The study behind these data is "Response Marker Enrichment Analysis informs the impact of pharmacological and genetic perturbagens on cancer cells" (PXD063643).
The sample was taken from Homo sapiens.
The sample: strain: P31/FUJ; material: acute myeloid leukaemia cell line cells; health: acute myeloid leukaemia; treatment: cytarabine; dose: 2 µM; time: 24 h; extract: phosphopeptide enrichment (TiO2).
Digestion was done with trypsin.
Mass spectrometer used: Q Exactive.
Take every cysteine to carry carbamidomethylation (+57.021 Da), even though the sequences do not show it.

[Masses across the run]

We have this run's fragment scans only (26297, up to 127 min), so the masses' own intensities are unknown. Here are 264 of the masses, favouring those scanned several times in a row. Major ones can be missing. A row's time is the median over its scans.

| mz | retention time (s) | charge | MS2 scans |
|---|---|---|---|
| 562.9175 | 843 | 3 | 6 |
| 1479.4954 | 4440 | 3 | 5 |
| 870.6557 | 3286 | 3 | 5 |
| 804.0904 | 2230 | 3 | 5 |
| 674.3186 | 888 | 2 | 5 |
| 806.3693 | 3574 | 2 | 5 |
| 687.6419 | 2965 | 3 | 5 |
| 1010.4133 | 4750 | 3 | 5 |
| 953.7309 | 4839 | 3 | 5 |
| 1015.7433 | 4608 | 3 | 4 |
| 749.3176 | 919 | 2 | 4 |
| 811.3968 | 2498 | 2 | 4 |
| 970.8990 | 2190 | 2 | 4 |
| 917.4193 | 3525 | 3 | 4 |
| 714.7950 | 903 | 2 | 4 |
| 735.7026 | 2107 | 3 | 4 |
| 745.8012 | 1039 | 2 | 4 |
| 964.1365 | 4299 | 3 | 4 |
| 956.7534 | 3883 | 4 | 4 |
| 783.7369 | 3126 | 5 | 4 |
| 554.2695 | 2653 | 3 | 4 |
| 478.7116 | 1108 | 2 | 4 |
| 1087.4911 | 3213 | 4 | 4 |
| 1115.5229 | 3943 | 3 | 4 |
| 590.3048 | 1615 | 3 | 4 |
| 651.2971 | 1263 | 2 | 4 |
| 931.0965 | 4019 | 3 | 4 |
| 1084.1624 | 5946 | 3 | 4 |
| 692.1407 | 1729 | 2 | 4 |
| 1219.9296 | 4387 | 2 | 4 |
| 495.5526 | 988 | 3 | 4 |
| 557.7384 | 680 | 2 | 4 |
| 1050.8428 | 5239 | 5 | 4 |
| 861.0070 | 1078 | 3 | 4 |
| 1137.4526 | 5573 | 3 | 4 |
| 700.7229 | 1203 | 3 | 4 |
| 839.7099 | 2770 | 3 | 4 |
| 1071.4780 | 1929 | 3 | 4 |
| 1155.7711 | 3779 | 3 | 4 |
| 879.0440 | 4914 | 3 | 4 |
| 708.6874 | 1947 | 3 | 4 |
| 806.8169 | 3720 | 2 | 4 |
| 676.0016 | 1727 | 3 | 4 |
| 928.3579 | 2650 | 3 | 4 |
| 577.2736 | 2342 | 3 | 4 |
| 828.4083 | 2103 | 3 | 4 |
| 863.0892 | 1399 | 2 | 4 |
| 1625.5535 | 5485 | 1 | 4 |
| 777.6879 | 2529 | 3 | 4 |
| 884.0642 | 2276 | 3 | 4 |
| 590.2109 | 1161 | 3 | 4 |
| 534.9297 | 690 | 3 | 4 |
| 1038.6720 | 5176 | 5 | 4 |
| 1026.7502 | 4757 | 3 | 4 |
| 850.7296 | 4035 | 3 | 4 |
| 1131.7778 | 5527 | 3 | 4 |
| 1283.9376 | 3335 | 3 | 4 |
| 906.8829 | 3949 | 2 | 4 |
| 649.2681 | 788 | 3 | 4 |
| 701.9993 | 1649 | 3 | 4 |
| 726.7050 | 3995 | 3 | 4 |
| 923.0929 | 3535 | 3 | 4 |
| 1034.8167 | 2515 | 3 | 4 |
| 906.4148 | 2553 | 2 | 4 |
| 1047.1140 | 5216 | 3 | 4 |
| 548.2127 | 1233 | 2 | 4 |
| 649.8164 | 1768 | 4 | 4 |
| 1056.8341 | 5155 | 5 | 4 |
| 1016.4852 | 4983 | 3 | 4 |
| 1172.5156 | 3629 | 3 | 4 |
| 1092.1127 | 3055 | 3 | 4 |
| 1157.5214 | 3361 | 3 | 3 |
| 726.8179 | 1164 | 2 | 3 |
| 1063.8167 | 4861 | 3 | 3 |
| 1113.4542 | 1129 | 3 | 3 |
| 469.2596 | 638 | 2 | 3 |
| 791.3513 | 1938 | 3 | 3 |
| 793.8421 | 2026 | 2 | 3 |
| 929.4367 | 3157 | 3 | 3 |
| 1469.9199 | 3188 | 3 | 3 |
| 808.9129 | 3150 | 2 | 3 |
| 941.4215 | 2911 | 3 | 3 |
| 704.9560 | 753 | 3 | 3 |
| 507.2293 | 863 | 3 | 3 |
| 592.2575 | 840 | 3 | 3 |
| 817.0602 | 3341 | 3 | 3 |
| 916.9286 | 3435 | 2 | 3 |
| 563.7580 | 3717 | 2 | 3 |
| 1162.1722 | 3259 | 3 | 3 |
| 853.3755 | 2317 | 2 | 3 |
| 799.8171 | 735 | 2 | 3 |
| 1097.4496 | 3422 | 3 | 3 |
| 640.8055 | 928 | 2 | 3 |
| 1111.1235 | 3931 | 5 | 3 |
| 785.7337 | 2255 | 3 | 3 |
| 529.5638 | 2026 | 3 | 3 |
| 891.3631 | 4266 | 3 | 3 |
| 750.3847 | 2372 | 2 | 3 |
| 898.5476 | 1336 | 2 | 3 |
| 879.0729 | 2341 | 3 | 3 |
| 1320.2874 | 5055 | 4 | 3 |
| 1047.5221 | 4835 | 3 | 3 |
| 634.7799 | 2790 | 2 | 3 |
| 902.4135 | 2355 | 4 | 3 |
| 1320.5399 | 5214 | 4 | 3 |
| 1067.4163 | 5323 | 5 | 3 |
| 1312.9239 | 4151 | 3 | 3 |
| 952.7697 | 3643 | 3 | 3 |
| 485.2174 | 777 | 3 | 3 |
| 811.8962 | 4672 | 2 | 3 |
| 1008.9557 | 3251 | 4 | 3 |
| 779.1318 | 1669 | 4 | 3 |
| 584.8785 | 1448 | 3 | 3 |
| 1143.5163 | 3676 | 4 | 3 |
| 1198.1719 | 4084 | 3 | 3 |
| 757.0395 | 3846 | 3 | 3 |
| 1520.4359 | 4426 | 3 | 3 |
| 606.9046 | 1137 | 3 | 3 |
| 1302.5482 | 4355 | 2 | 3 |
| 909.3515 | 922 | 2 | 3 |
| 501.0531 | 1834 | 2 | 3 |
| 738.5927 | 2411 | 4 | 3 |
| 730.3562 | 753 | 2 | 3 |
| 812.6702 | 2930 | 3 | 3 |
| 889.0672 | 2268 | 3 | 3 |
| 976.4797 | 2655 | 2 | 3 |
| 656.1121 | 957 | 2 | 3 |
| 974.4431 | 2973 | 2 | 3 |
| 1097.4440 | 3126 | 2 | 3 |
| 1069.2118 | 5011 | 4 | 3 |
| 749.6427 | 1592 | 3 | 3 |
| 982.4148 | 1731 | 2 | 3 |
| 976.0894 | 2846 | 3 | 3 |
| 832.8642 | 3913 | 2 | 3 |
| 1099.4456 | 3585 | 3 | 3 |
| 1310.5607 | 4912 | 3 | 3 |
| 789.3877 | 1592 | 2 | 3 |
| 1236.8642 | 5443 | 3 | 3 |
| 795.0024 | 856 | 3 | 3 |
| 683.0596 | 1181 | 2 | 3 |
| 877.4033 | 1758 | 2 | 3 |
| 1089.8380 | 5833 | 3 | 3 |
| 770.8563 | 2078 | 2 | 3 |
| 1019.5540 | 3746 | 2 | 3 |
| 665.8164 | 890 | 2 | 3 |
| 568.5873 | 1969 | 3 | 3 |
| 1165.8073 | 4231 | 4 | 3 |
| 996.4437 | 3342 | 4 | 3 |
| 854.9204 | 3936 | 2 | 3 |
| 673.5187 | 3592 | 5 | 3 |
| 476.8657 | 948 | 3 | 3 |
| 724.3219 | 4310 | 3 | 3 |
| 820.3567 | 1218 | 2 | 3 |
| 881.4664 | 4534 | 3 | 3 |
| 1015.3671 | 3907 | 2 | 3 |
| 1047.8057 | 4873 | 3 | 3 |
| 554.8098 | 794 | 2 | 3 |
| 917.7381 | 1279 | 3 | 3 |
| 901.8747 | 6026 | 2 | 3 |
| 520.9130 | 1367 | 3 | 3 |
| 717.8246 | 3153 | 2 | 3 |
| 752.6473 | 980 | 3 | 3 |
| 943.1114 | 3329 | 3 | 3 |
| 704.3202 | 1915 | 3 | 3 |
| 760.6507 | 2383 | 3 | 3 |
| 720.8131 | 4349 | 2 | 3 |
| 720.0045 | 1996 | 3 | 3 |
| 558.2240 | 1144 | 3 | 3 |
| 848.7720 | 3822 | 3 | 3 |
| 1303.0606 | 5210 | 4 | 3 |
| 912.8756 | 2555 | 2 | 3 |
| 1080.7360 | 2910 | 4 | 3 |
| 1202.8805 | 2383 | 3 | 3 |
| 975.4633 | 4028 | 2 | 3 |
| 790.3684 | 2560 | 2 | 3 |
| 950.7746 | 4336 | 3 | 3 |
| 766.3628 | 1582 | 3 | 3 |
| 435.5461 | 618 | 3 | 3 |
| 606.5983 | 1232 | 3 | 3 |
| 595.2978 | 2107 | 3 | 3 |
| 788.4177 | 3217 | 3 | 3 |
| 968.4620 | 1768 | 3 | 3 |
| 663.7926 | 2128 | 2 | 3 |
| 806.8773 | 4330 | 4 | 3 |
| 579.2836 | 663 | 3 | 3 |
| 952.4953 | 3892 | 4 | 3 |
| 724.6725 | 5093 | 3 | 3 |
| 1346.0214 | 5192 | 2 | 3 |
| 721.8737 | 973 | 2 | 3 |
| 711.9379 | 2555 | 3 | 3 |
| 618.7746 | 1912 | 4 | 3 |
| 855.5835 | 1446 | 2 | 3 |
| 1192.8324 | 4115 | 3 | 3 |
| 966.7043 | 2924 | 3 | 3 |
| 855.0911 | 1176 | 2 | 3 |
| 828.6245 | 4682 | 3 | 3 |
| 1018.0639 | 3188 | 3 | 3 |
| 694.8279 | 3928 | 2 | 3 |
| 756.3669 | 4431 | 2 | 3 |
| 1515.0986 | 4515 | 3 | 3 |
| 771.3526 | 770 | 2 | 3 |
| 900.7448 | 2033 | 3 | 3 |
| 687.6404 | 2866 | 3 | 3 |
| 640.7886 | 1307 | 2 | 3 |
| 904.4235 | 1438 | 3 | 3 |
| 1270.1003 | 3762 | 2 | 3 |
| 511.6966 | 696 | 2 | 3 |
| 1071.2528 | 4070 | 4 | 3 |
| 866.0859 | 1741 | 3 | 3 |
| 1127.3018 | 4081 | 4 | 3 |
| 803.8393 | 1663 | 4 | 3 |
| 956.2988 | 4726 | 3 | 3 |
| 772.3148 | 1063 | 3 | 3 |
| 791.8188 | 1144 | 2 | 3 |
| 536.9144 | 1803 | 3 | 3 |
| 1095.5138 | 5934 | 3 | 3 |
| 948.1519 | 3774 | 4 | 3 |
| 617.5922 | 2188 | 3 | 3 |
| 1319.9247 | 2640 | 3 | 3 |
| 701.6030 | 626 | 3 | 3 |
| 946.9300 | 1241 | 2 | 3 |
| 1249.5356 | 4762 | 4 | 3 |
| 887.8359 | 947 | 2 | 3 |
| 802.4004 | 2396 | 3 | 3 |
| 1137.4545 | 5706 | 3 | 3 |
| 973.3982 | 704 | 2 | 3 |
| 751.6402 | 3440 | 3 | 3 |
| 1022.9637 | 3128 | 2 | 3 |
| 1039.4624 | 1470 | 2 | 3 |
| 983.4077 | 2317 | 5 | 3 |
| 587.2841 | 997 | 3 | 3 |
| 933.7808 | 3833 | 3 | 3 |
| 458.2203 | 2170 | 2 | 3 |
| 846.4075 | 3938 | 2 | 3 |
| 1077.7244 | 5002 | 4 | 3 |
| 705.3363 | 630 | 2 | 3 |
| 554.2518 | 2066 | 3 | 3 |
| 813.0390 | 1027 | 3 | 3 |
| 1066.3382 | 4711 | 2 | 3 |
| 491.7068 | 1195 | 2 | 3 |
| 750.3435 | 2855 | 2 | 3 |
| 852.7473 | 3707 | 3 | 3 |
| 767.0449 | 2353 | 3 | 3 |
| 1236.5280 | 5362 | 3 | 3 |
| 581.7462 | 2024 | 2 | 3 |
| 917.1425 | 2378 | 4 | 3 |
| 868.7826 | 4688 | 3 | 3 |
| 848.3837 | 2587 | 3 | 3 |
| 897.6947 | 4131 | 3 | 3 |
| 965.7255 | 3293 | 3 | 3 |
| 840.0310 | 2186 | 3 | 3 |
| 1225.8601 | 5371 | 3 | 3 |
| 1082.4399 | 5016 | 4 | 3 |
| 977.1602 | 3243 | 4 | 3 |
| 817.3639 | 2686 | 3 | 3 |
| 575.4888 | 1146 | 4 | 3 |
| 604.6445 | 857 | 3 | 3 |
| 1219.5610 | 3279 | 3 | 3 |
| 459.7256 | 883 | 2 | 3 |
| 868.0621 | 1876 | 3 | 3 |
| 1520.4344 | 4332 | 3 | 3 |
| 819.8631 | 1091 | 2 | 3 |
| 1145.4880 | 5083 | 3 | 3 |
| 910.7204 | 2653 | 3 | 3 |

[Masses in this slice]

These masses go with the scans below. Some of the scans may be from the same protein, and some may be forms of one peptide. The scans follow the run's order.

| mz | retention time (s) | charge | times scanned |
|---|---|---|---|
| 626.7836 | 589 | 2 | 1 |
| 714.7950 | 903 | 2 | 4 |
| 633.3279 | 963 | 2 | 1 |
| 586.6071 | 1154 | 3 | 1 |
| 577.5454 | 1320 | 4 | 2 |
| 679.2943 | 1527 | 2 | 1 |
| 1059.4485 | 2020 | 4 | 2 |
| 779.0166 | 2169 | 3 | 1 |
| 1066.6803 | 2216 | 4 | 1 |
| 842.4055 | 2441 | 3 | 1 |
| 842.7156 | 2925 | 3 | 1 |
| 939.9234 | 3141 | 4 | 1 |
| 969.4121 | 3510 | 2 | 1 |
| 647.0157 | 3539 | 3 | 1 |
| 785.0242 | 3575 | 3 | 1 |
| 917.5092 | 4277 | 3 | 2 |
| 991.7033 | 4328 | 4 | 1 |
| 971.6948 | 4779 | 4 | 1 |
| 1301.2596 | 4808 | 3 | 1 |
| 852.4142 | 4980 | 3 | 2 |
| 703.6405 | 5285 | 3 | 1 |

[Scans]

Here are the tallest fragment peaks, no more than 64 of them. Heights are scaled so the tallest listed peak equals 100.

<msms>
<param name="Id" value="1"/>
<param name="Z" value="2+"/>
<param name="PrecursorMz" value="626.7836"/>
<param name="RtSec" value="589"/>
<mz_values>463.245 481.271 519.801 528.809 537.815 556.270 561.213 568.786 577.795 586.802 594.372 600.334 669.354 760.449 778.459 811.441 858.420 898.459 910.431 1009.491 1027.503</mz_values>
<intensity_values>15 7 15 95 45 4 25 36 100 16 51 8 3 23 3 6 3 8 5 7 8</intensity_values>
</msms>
Best candidate: RAS[Phospho]PS[Phospho]PPPKR (tentative, 60%); else none of these (tentative, 40%)
Labelled peaks: 577.795 [parent-H3PO4 2+], 594.372 [y5], 561.213 [b5-H3PO4], 760.449 [y7-H3PO4], 858.420 [y7]

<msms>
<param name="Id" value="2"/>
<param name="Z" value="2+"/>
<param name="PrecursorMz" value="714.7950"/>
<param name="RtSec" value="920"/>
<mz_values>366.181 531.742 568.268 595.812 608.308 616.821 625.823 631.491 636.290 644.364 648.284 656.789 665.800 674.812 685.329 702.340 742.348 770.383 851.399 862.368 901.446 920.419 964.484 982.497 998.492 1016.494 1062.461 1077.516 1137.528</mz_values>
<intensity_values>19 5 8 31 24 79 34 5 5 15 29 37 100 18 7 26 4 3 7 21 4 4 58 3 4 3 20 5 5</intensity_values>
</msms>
Best candidate: S[Phospho]SPSKCPSLDDR (tentative, 45%); else SS[Phospho]PSKCPSLDDR (speculative, 35%); else SSPS[Phospho]KCPSLDDR (speculative, 10%)
Too few site-determining ions to place the modification firmly.
Labelled peaks for the first candidate: 665.800 [parent-H3PO4 2+], 702.340 [y6], 862.368 [y7], 1077.516 [y9]

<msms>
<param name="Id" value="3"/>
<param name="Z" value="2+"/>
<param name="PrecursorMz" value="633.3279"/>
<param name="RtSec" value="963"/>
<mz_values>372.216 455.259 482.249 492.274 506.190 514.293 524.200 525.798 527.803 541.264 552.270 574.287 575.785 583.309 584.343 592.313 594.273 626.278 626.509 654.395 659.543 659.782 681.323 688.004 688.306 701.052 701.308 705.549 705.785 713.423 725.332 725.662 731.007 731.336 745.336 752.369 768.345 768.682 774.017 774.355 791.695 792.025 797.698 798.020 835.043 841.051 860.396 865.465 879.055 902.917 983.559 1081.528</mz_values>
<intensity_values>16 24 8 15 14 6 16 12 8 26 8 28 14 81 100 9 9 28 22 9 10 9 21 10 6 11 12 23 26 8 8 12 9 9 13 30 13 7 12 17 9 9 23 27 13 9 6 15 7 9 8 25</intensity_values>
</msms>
Best candidate: LASELAKT[Phospho]PQK (firm, 99%)
Labelled peaks: 584.343 [parent-H3PO4 2+], 752.369 [y6], 541.264 [y9 2+], 1081.528 [y9], 455.259 [y4-H3PO4], 681.323 [y5], 865.465 [y7], 492.274 [y9-H3PO4 2+], 654.395 [y6-H3PO4], 527.803 [y10-H3PO4 2+], 713.423 [b7], 983.559 [y9-H3PO4], 514.293 [b5]

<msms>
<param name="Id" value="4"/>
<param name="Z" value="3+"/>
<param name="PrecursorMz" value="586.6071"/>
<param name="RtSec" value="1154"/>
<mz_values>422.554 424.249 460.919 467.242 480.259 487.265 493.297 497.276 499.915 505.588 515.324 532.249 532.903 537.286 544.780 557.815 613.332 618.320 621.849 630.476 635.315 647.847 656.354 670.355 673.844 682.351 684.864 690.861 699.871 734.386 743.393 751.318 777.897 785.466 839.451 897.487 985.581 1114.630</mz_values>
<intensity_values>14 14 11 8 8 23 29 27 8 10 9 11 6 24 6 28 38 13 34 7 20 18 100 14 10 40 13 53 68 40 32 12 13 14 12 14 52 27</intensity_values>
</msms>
Best candidate: SSSSS[Phospho]QESLNRPLSAK (fair, 75%); else SSSS[Phospho]SQESLNRPLSAK (speculative, 20%)
Too few site-determining ions to place the modification firmly.
Labelled peaks for the first candidate: 656.354 [y12-H3PO4 2+], 699.871 [y13-H3PO4 2+], 985.581 [y9], 613.332 [y11-NH3 2+], 621.849 [y11 2+], 743.393 [y14-H3PO4 2+], 493.297 [y9 2+], 557.815 [y10 2+], 1114.630 [y10], 785.466 [y7], 515.324 [y5]

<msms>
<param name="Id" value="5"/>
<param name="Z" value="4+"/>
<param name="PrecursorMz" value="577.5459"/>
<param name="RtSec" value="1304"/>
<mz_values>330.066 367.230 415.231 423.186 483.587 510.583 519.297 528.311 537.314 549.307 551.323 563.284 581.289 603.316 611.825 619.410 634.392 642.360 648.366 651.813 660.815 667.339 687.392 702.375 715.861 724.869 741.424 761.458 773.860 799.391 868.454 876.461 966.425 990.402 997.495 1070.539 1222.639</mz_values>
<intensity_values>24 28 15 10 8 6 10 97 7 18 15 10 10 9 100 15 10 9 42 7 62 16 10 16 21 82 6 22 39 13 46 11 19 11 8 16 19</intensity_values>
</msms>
Best candidate: VPKPEPIPEPKEPS[Phospho]PEKNSK (good, 85%); else none of these (speculative, 15%)
Labelled peaks: 611.825 [y11-H3PO4 2+], 724.869 [y13-H3PO4 2+], 660.815 [y11 2+], 868.454 [y8-H3PO4], 648.366 [b6], 773.860 [y13 2+], 761.458 [b7], 966.425 [y8], 1222.639 [y11-H3PO4], 702.375 [y6], 551.323 [b5], 581.289 [PEPKE internal], 997.495 [y9-H3PO4], 651.813 [y11-H2O 2+]

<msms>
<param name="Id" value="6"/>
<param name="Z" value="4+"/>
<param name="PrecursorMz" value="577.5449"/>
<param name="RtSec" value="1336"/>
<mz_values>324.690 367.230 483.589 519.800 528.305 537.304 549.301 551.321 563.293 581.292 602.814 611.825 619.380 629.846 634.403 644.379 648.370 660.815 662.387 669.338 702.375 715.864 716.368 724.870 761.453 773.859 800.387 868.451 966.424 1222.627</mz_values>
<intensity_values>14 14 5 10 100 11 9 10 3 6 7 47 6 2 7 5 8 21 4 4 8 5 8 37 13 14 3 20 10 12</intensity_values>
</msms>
Same precursor as scan 5. Shared peaks include scan 5's b5, b6, b7, y6, y8, y11 2+ and y13 2+.
Best candidate: VPKPEPIPEPKEPS[Phospho]PEKNSK (good, 85%); else none of these (speculative, 15%)
Labelled peaks: 611.825 [y11-H3PO4 2+], 724.870 [y13-H3PO4 2+], 660.815 [y11 2+], 868.451 [y8-H3PO4], 773.859 [y13 2+], 324.690 [b6 2+], 761.453 [b7], 1222.627 [y11-H3PO4], 551.321 [b5], 966.424 [y8], 549.301 [PKPEP internal], 702.375 [y6], 648.370 [b6], 581.292 [PEPKE internal], 662.387 [PKPEPI internal], 563.293 [y10-H3PO4 2+]

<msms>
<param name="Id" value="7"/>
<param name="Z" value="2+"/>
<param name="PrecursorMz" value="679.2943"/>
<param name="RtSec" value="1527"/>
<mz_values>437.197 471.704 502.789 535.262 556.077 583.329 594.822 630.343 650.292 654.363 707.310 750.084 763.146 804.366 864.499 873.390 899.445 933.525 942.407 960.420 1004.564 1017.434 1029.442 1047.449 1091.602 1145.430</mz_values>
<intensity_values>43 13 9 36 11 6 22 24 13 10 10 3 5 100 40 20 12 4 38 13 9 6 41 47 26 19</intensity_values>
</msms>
Best candidate: [Acetyl]-MHSSSPSPTNDR (good, 90%)
Labelled peaks: 1047.449 [y10], 1029.442 [y10-H2O], 873.390 [y8], 960.420 [y9]

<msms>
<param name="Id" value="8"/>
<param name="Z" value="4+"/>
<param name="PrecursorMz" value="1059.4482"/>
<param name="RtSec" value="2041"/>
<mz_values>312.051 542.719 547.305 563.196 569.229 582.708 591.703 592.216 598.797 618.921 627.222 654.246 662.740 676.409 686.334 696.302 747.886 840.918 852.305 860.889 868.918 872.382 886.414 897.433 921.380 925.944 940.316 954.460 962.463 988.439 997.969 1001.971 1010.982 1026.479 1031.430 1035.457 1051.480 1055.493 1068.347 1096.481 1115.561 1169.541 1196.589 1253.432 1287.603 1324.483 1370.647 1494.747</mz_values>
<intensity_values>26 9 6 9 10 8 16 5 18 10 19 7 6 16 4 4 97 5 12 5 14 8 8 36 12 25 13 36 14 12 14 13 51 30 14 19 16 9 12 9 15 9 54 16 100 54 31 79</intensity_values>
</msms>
Best candidate: NTADHDES[Phospho]PPRTPTGNAPSSES[Phospho]DIDISSPNVSHDESIAK (speculative, 15%); else NTADHDES[Phospho]PPRTPTGNAPSS[Phospho]ESDIDISSPNVSHDESIAK (speculative, 15%); else NTADHDES[Phospho]PPRTPTGNAPS[Phospho]SESDIDISSPNVSHDESIAK (speculative, 10%); else NTADHDES[Phospho]PPRTPTGNAPSSESDIDISS[Phospho]PNVSHDESIAK (speculative, 5%); else none of these (tentative, 55%)
Too few site-determining ions to place the modification firmly.
Labelled peaks for the first candidate: 1196.589 [y11], 1370.647 [y13], 598.797 [y11 2+], 921.380 [b17 2+], 988.439 [y18-H2O 2+], 852.305 [b8-H3PO4], 1096.481 [y20-H2O 2+], 872.382 [b17-H3PO4 2+], 886.414 [y8], 654.246 [b6], 547.305 [y5]

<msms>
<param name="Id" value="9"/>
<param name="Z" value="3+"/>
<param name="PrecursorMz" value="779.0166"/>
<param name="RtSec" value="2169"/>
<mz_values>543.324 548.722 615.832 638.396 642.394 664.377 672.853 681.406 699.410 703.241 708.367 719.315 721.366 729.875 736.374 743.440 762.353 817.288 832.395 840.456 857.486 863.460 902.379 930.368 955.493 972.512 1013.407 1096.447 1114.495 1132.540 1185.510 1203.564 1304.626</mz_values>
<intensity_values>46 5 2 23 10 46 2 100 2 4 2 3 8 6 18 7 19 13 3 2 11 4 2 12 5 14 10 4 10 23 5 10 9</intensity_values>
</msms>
Best candidate: TRS[Phospho]YDNLTTACDNTVPLASR (fair, 80%); else T[Phospho]RSYDNLTTACDNTVPLASR (speculative, 15%)
Too few site-determining ions to place the modification firmly.
Labelled peaks for the first candidate: 543.324 [y5], 1132.540 [y10], 972.512 [y9], 817.288 [b6], 930.368 [b7], 857.486 [y8], 642.394 [y6], 1203.564 [y11], 1013.407 [b8-H2O], 1304.626 [y12], 743.440 [y7], 955.493 [y9-NH3], 703.241 [b5], 719.315 [b6-H3PO4], 832.395 [b7-H3PO4], 902.379 [a7], 840.456 [y8-NH3]

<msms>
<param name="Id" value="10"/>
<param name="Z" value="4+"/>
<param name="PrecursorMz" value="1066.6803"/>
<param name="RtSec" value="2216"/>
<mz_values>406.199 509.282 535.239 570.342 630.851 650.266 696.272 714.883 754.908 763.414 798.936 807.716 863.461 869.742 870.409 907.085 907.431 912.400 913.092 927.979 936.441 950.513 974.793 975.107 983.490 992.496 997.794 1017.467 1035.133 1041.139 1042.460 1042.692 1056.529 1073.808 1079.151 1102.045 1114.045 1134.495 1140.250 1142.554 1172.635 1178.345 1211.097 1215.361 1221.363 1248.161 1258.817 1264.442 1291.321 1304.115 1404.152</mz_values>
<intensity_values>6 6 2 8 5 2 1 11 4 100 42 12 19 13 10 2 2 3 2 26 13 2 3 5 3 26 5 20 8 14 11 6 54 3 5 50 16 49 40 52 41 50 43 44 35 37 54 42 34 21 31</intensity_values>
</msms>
Best candidate: YLEEDNS[Phospho]DES[Phospho]DAEGEHGDGAEEEAPPAGPRPGPEPAGLGR (good, 90%)
Labelled peaks: 763.414 [y16 2+], 1056.529 [y22 2+], 1142.554 [y24 2+], 1211.097 [y25 2+], 798.936 [y17 2+], 1404.152 [y29 2+], 927.979 [y19 2+], 992.496 [y20 2+], 1304.115 [y27 2+], 863.461 [y18 2+], 1114.045 [y23 2+], 936.441 [y29 3+], 869.742 [y27 3+], 807.716 [y25 3+], 714.883 [y15 2+], 570.342 [y6], 406.199 [b3], 509.282 [y16 3+], 630.851 [y13 2+], 754.908 [y16-NH3 2+], 974.793 [y30 3+], 983.490 [y20-H2O 2+], 950.513 [y10], 535.239 [b4], 650.266 [b5]

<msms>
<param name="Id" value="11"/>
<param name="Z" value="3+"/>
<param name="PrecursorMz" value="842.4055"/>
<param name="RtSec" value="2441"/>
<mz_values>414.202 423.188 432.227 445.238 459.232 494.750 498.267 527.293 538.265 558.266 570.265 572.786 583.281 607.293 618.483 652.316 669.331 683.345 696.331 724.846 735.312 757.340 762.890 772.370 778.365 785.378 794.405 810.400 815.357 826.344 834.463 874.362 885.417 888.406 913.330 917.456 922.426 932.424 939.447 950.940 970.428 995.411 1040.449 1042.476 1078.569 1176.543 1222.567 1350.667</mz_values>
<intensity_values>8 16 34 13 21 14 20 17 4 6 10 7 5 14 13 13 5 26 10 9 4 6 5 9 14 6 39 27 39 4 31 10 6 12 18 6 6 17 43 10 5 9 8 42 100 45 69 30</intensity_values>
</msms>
Best candidate: DGLHFLPHASSSAQSPCGSPGMKR selected as M+1 (fair, 75%); else none of these (speculative, 25%)
Labelled peaks: 683.345 [b6], 459.232 [b8 2+], 494.750 [b9 2+], 570.265 [b5], 724.846 [b14 2+], 917.456 [b8], 538.265 [b10 2+]

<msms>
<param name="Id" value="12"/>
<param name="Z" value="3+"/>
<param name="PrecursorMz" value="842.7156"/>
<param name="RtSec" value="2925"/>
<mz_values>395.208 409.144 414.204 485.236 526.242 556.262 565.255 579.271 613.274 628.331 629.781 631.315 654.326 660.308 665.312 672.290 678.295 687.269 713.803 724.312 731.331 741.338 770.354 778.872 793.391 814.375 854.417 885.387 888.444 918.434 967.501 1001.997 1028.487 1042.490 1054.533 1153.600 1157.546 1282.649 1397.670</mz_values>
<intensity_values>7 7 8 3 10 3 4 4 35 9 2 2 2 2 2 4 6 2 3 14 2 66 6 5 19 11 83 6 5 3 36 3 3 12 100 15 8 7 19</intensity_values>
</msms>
Best candidate: ENNS[Phospho]PEHLKDEVSIIQSMGYR (firm, 99%)
Labelled peaks: 1054.533 [y9], 854.417 [y7], 741.338 [y6], 967.501 [y8], 613.274 [y5], 1397.670 [y12], 1153.600 [y10], 724.312 [y6-NH3], 526.242 [y4], 1282.649 [y11], 731.331 [b13-H3PO4 2+], 687.269 [b11 2+]

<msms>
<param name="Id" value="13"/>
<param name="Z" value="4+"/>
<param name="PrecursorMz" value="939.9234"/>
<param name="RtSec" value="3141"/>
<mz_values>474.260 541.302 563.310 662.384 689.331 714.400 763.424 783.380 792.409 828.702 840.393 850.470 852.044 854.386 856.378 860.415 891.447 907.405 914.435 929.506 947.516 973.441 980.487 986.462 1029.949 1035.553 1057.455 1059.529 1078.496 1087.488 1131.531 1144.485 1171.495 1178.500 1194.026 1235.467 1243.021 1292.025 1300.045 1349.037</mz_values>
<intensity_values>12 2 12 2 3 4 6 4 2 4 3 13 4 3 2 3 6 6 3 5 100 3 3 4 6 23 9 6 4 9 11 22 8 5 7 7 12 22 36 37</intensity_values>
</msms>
Best candidate: NLLEENFEEHSMS[Phospho]PEREMGNENIPSTVSTISR (fair, 75%); else NLLEENFEEHS[Phospho]MSPEREMGNENIPSTVSTISR (speculative, 15%)
Too few site-determining ions to place the modification firmly.
Labelled peaks for the first candidate: 947.516 [y9], 1349.037 [b22 2+], 1300.045 [b22-H3PO4 2+], 1292.025 [b21 2+], 850.470 [y8], 474.260 [y9 2+], 1243.021 [b21-H3PO4 2+], 563.310 [y5], 763.424 [y7], 929.506 [y9-H2O], 1178.500 [b20-H3PO4 2+], 860.415 [b7], 662.384 [y6]

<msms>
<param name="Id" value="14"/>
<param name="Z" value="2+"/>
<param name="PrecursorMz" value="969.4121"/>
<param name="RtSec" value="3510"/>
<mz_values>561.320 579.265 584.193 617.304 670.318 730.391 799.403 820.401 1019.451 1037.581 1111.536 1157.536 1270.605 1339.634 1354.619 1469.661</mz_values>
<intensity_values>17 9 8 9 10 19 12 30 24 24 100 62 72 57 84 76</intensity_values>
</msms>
Best candidate: TS[Phospho]SLDNEGPHPDLLSFE (tentative, 60%); else TSS[Phospho]LDNEGPHPDLLSFE (speculative, 20%); else T[Phospho]SSLDNEGPHPDLLSFE (speculative, 5%)
Too few site-determining ions to place the modification firmly.
Labelled peaks for the first candidate: 1111.536 [y10], 1354.619 [y12], 820.401 [y7], 584.193 [b5]

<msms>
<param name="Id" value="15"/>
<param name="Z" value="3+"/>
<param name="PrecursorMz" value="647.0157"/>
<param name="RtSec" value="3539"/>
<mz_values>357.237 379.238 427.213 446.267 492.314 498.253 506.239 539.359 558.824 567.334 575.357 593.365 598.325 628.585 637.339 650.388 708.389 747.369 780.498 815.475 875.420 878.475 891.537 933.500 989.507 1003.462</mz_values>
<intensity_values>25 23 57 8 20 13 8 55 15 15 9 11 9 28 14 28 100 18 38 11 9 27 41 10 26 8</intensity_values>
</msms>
Best candidate: PLAPITDPQQLQLS[Phospho]PLK (good, 90%)
Labelled peaks: 708.389 [b7], 539.359 [y5-H3PO4], 780.498 [y7-H3PO4], 878.475 [y7], 989.507 [y8-NH3], 379.238 [b4], 492.314 [b5], 747.369 [y6-H2O], 567.334 [y10-H3PO4 2+], 637.339 [y5], 593.365 [b6], 933.500 [b9], 575.357 [b6-H2O], 506.239 [y4-H2O]

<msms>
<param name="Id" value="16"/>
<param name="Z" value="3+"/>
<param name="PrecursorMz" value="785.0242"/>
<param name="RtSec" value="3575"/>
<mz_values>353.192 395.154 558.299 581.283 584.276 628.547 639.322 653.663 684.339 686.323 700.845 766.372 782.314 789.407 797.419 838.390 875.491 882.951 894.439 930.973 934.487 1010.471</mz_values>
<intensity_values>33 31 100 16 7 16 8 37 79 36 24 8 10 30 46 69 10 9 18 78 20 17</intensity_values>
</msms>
Best candidate: [Gln->pyro-Glu]-QDAPPWGSGVELTHLGS[Phospho]PSAQR (good, 90%)
Labelled peaks: 558.299 [y5], 684.339 [y7-H3PO4], 930.973 [y18-H3PO4 2+], 838.390 [y16 2+], 797.419 [y8-H3PO4], 395.154 [b4], 789.407 [y16-H3PO4 2+], 934.487 [y9-H3PO4], 782.314 [y7], 766.372 [y14 2+], 584.276 [PWGSGV internal]

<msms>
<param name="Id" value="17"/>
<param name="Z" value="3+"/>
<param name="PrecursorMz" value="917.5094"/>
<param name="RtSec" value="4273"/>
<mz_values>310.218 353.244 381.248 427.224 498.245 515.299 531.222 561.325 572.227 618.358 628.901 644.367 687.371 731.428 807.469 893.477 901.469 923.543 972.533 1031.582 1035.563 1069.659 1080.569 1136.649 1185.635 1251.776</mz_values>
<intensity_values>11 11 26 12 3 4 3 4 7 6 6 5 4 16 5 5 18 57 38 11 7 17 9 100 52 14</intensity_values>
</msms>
Best candidate: VPLAPITDPQQLQLS[Phospho]PLKGLSLVDK (good, 90%)
Labelled peaks: 1136.649 [y21-H3PO4 2+], 923.543 [y17-H3PO4 2+], 1185.635 [y21 2+], 972.533 [y17 2+], 381.248 [b4], 1069.659 [y10], 731.428 [y7], 1251.776 [y12-H3PO4], 1031.582 [y19-H3PO4 2+], 1080.569 [y19 2+], 807.469 [b8], 561.325 [y5]

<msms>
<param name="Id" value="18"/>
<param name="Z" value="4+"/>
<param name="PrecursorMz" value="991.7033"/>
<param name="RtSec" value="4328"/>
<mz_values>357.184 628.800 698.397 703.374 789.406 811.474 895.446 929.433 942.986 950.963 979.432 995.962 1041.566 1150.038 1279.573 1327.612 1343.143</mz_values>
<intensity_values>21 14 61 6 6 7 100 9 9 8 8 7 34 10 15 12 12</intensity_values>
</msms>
Best candidate: LQDISELLATGAGLS[Phospho]ES[Phospho]EAEPDGDHNITELPQAVAGR (speculative, 15%); else LQDIS[Phospho]ELLATGAGLSES[Phospho]EAEPDGDHNITELPQAVAGR (speculative, 15%); else LQDIS[Phospho]ELLATGAGLS[Phospho]ESEAEPDGDHNITELPQAVAGR (speculative, 10%); else LQDISELLAT[Phospho]GAGLSES[Phospho]EAEPDGDHNITELPQAVAGR (speculative, 5%); else none of these (tentative, 55%)
Too few site-determining ions to place the modification firmly.
Labelled peaks for the first candidate: 895.446 [y17 2+], 698.397 [y7], 1041.566 [y10], 357.184 [b3], 1327.612 [y25-H3PO4 2+], 950.963 [y18-H2O 2+], 811.474 [y8], 703.374 [y13 2+], 789.406 [y15 2+]

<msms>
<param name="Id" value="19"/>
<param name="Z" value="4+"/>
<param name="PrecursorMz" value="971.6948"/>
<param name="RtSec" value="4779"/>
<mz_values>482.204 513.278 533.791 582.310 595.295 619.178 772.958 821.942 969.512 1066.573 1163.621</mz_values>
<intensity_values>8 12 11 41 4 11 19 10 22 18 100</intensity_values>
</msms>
Best candidate: SVNEDDNPPS[Phospho]PIGGDMMDSLISQLQPPPQQQPFPK (speculative, 35%); else SVNEDDNPPSPIGGDMMDSLIS[Phospho]QLQPPPQQQPFPK (speculative, 10%); else SVNEDDNPPSPIGGDMMDS[Phospho]LISQLQPPPQQQPFPK (speculative, 10%); else S[Phospho]VNEDDNPPSPIGGDMMDSLISQLQPPPQQQPFPK (speculative, 5%); else none of these (tentative, 40%)
Too few site-determining ions to place the modification firmly.
Labelled peaks for the first candidate: 1163.621 [y10], 582.310 [y10 2+], 969.512 [y8], 1066.573 [y9], 533.791 [y9 2+]

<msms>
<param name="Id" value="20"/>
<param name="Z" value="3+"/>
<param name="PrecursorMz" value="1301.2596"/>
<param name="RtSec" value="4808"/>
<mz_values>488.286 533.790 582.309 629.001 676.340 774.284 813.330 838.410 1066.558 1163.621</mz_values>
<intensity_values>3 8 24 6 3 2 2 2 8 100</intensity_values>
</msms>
Best candidate: SVNEDDNPPS[Phospho]PIGGDMM[Oxidation]DSLISQLQPPPQQQPFPK selected as M+2 (speculative, 30%); else SVNEDDNPPSPIGGDMM[Oxidation]DSLIS[Phospho]QLQPPPQQQPFPK selected as M+2 (speculative, 15%); else SVNEDDNPPSPIGGDMM[Oxidation]DS[Phospho]LISQLQPPPQQQPFPK selected as M+2 (speculative, 10%); else SVNEDDNPPSPIGGDM[Oxidation]MDS[Phospho]LISQLQPPPQQQPFPK selected as M+2 (speculative, 5%); else none of these (tentative, 40%)
Too few site-determining ions to place the modification firmly.
Labelled peaks for the first candidate: 1163.621 [y10], 582.309 [y10 2+], 1066.558 [y9], 533.790 [y9 2+], 488.286 [y4], 676.340 [PPPQQQ internal], 774.284 [b7]

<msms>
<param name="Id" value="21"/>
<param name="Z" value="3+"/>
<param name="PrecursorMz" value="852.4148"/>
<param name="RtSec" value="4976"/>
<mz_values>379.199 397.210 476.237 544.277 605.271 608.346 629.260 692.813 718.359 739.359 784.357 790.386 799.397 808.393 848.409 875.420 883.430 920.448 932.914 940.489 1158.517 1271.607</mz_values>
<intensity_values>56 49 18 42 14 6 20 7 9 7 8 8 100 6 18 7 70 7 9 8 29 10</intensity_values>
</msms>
Best candidate: [Gln->pyro-Glu]-QTIAHQQQQLT[Phospho]NLQMAAQRQR (tentative, 45%); else [Gln->pyro-Glu]-QT[Phospho]IAHQQQQLTNLQMAAQRQR (speculative, 10%); else none of these (tentative, 45%)
Too few site-determining ions to place the modification firmly.
Labelled peaks for the first candidate: 799.397 [b14-H3PO4 2+], 883.430 [y14 2+], 379.199 [b4-H2O], 397.210 [b4], 848.409 [b14 2+], 790.386 [b7], 784.357 [b13 2+]

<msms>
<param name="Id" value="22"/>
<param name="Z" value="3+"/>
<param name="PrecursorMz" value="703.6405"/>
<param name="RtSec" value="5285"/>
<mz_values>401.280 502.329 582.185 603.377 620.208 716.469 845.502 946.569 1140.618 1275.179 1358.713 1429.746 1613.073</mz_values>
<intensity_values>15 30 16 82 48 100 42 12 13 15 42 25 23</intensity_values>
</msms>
Best candidate: [Acetyl]-M[Oxidation]DNYADLS[Phospho]DTELTTLLR (fair, 80%); else [Acetyl]-M[Oxidation]DNYADLSDT[Phospho]ELTTLLR (speculative, 15%)
Too few site-determining ions to place the modification firmly.
Labelled peaks for the first candidate: 716.469 [y6], 603.377 [y5], 845.502 [y7], 1358.713 [y12-H3PO4], 502.329 [y4], 1429.746 [y13-H3PO4], 582.185 [b4], 401.280 [y3], 946.569 [y8]

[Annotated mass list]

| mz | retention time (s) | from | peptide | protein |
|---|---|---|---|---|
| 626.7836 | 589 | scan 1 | RAS[Phospho]PS[Phospho]PPPKR (uncertain) | SRRM1, if the peptide is right |
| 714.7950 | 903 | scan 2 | S[Phospho]SPSKCPSLDDR (site uncertain) | BRCA1 |
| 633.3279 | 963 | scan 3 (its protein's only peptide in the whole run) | LASELAKT[Phospho]PQK | ORC2 (rests on one peptide) |
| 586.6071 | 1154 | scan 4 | SSSSS[Phospho]QESLNRPLSAK (site uncertain) | CLASP1 |
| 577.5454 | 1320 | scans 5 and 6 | VPKPEPIPEPKEPS[Phospho]PEKNSK | SRRM1 |
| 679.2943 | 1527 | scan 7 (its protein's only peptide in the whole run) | [Acetyl]-MHSSSPSPTNDR | COQ10A (rests on one peptide) |
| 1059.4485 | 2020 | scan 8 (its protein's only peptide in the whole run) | NTADHDES[Phospho]PPRTPTGNAPSSES[Phospho]DIDISSPNVSHDESIAK (only a guess) | KAT7, if the peptide is right (rests on one peptide) |
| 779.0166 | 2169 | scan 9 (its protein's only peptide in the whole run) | TRS[Phospho]YDNLTTACDNTVPLASR (site uncertain) | MTMR3 (rests on one peptide) |
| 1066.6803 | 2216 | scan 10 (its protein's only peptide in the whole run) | YLEEDNS[Phospho]DES[Phospho]DAEGEHGDGAEEEAPPAGPRPGPEPAGLGR | UNC93B1 (rests on one peptide) |
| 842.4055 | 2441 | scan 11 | DGLHFLPHASSSAQSPCGSPGMKR selected as M+1 (uncertain) | CCDC88A, if the peptide is right |
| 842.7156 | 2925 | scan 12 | ENNS[Phospho]PEHLKDEVSIIQSMGYR | BRCA1 |
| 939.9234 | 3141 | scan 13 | NLLEENFEEHSMS[Phospho]PEREMGNENIPSTVSTISR (site uncertain) | BRCA1 |
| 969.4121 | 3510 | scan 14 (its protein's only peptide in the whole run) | TS[Phospho]SLDNEGPHPDLLSFE (site uncertain) | C1orf226 (rests on one peptide) |
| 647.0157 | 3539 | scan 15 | PLAPITDPQQLQLS[Phospho]PLK | RRM2 |
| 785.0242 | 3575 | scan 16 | [Gln->pyro-Glu]-QDAPPWGSGVELTHLGS[Phospho]PSAQR | PSD4 |
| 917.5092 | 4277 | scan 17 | VPLAPITDPQQLQLS[Phospho]PLKGLSLVDK | RRM2 |
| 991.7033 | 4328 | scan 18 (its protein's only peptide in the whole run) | LQDISELLATGAGLS[Phospho]ES[Phospho]EAEPDGDHNITELPQAVAGR (only a guess) | PPAN, if the peptide is right (rests on one peptide) |
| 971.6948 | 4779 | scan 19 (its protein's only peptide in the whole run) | SVNEDDNPPS[Phospho]PIGGDMMDSLISQLQPPPQQQPFPK (only a guess) | MED14, if the peptide is right (rests on one peptide) |
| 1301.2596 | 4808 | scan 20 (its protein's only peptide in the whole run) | SVNEDDNPPS[Phospho]PIGGDMM[Oxidation]DSLISQLQPPPQQQPFPK selected as M+2 (only a guess) | MED14, if the peptide is right (rests on one peptide) |
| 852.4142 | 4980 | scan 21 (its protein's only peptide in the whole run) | [Gln->pyro-Glu]-QTIAHQQQQLT[Phospho]NLQMAAQRQR (only a guess) | PUF60, if the peptide is right (rests on one peptide) |
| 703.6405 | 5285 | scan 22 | [Acetyl]-M[Oxidation]DNYADLS[Phospho]DTELTTLLR (site uncertain) | EMD |

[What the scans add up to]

- Scans 2, 12 and 13: 3 peptides of Breast cancer type 1 susceptibility protein (BRCA1, P38398). These scans cover residues 111-131, 997-1028 and 1496-1507 of its 1863 residues.
- Scans 15 and 17: 2 peptides of Ribonucleoside-diphosphate reductase subunit M2 (RRM2, P31350). These scans cover residues 6-30 of its 389 residues.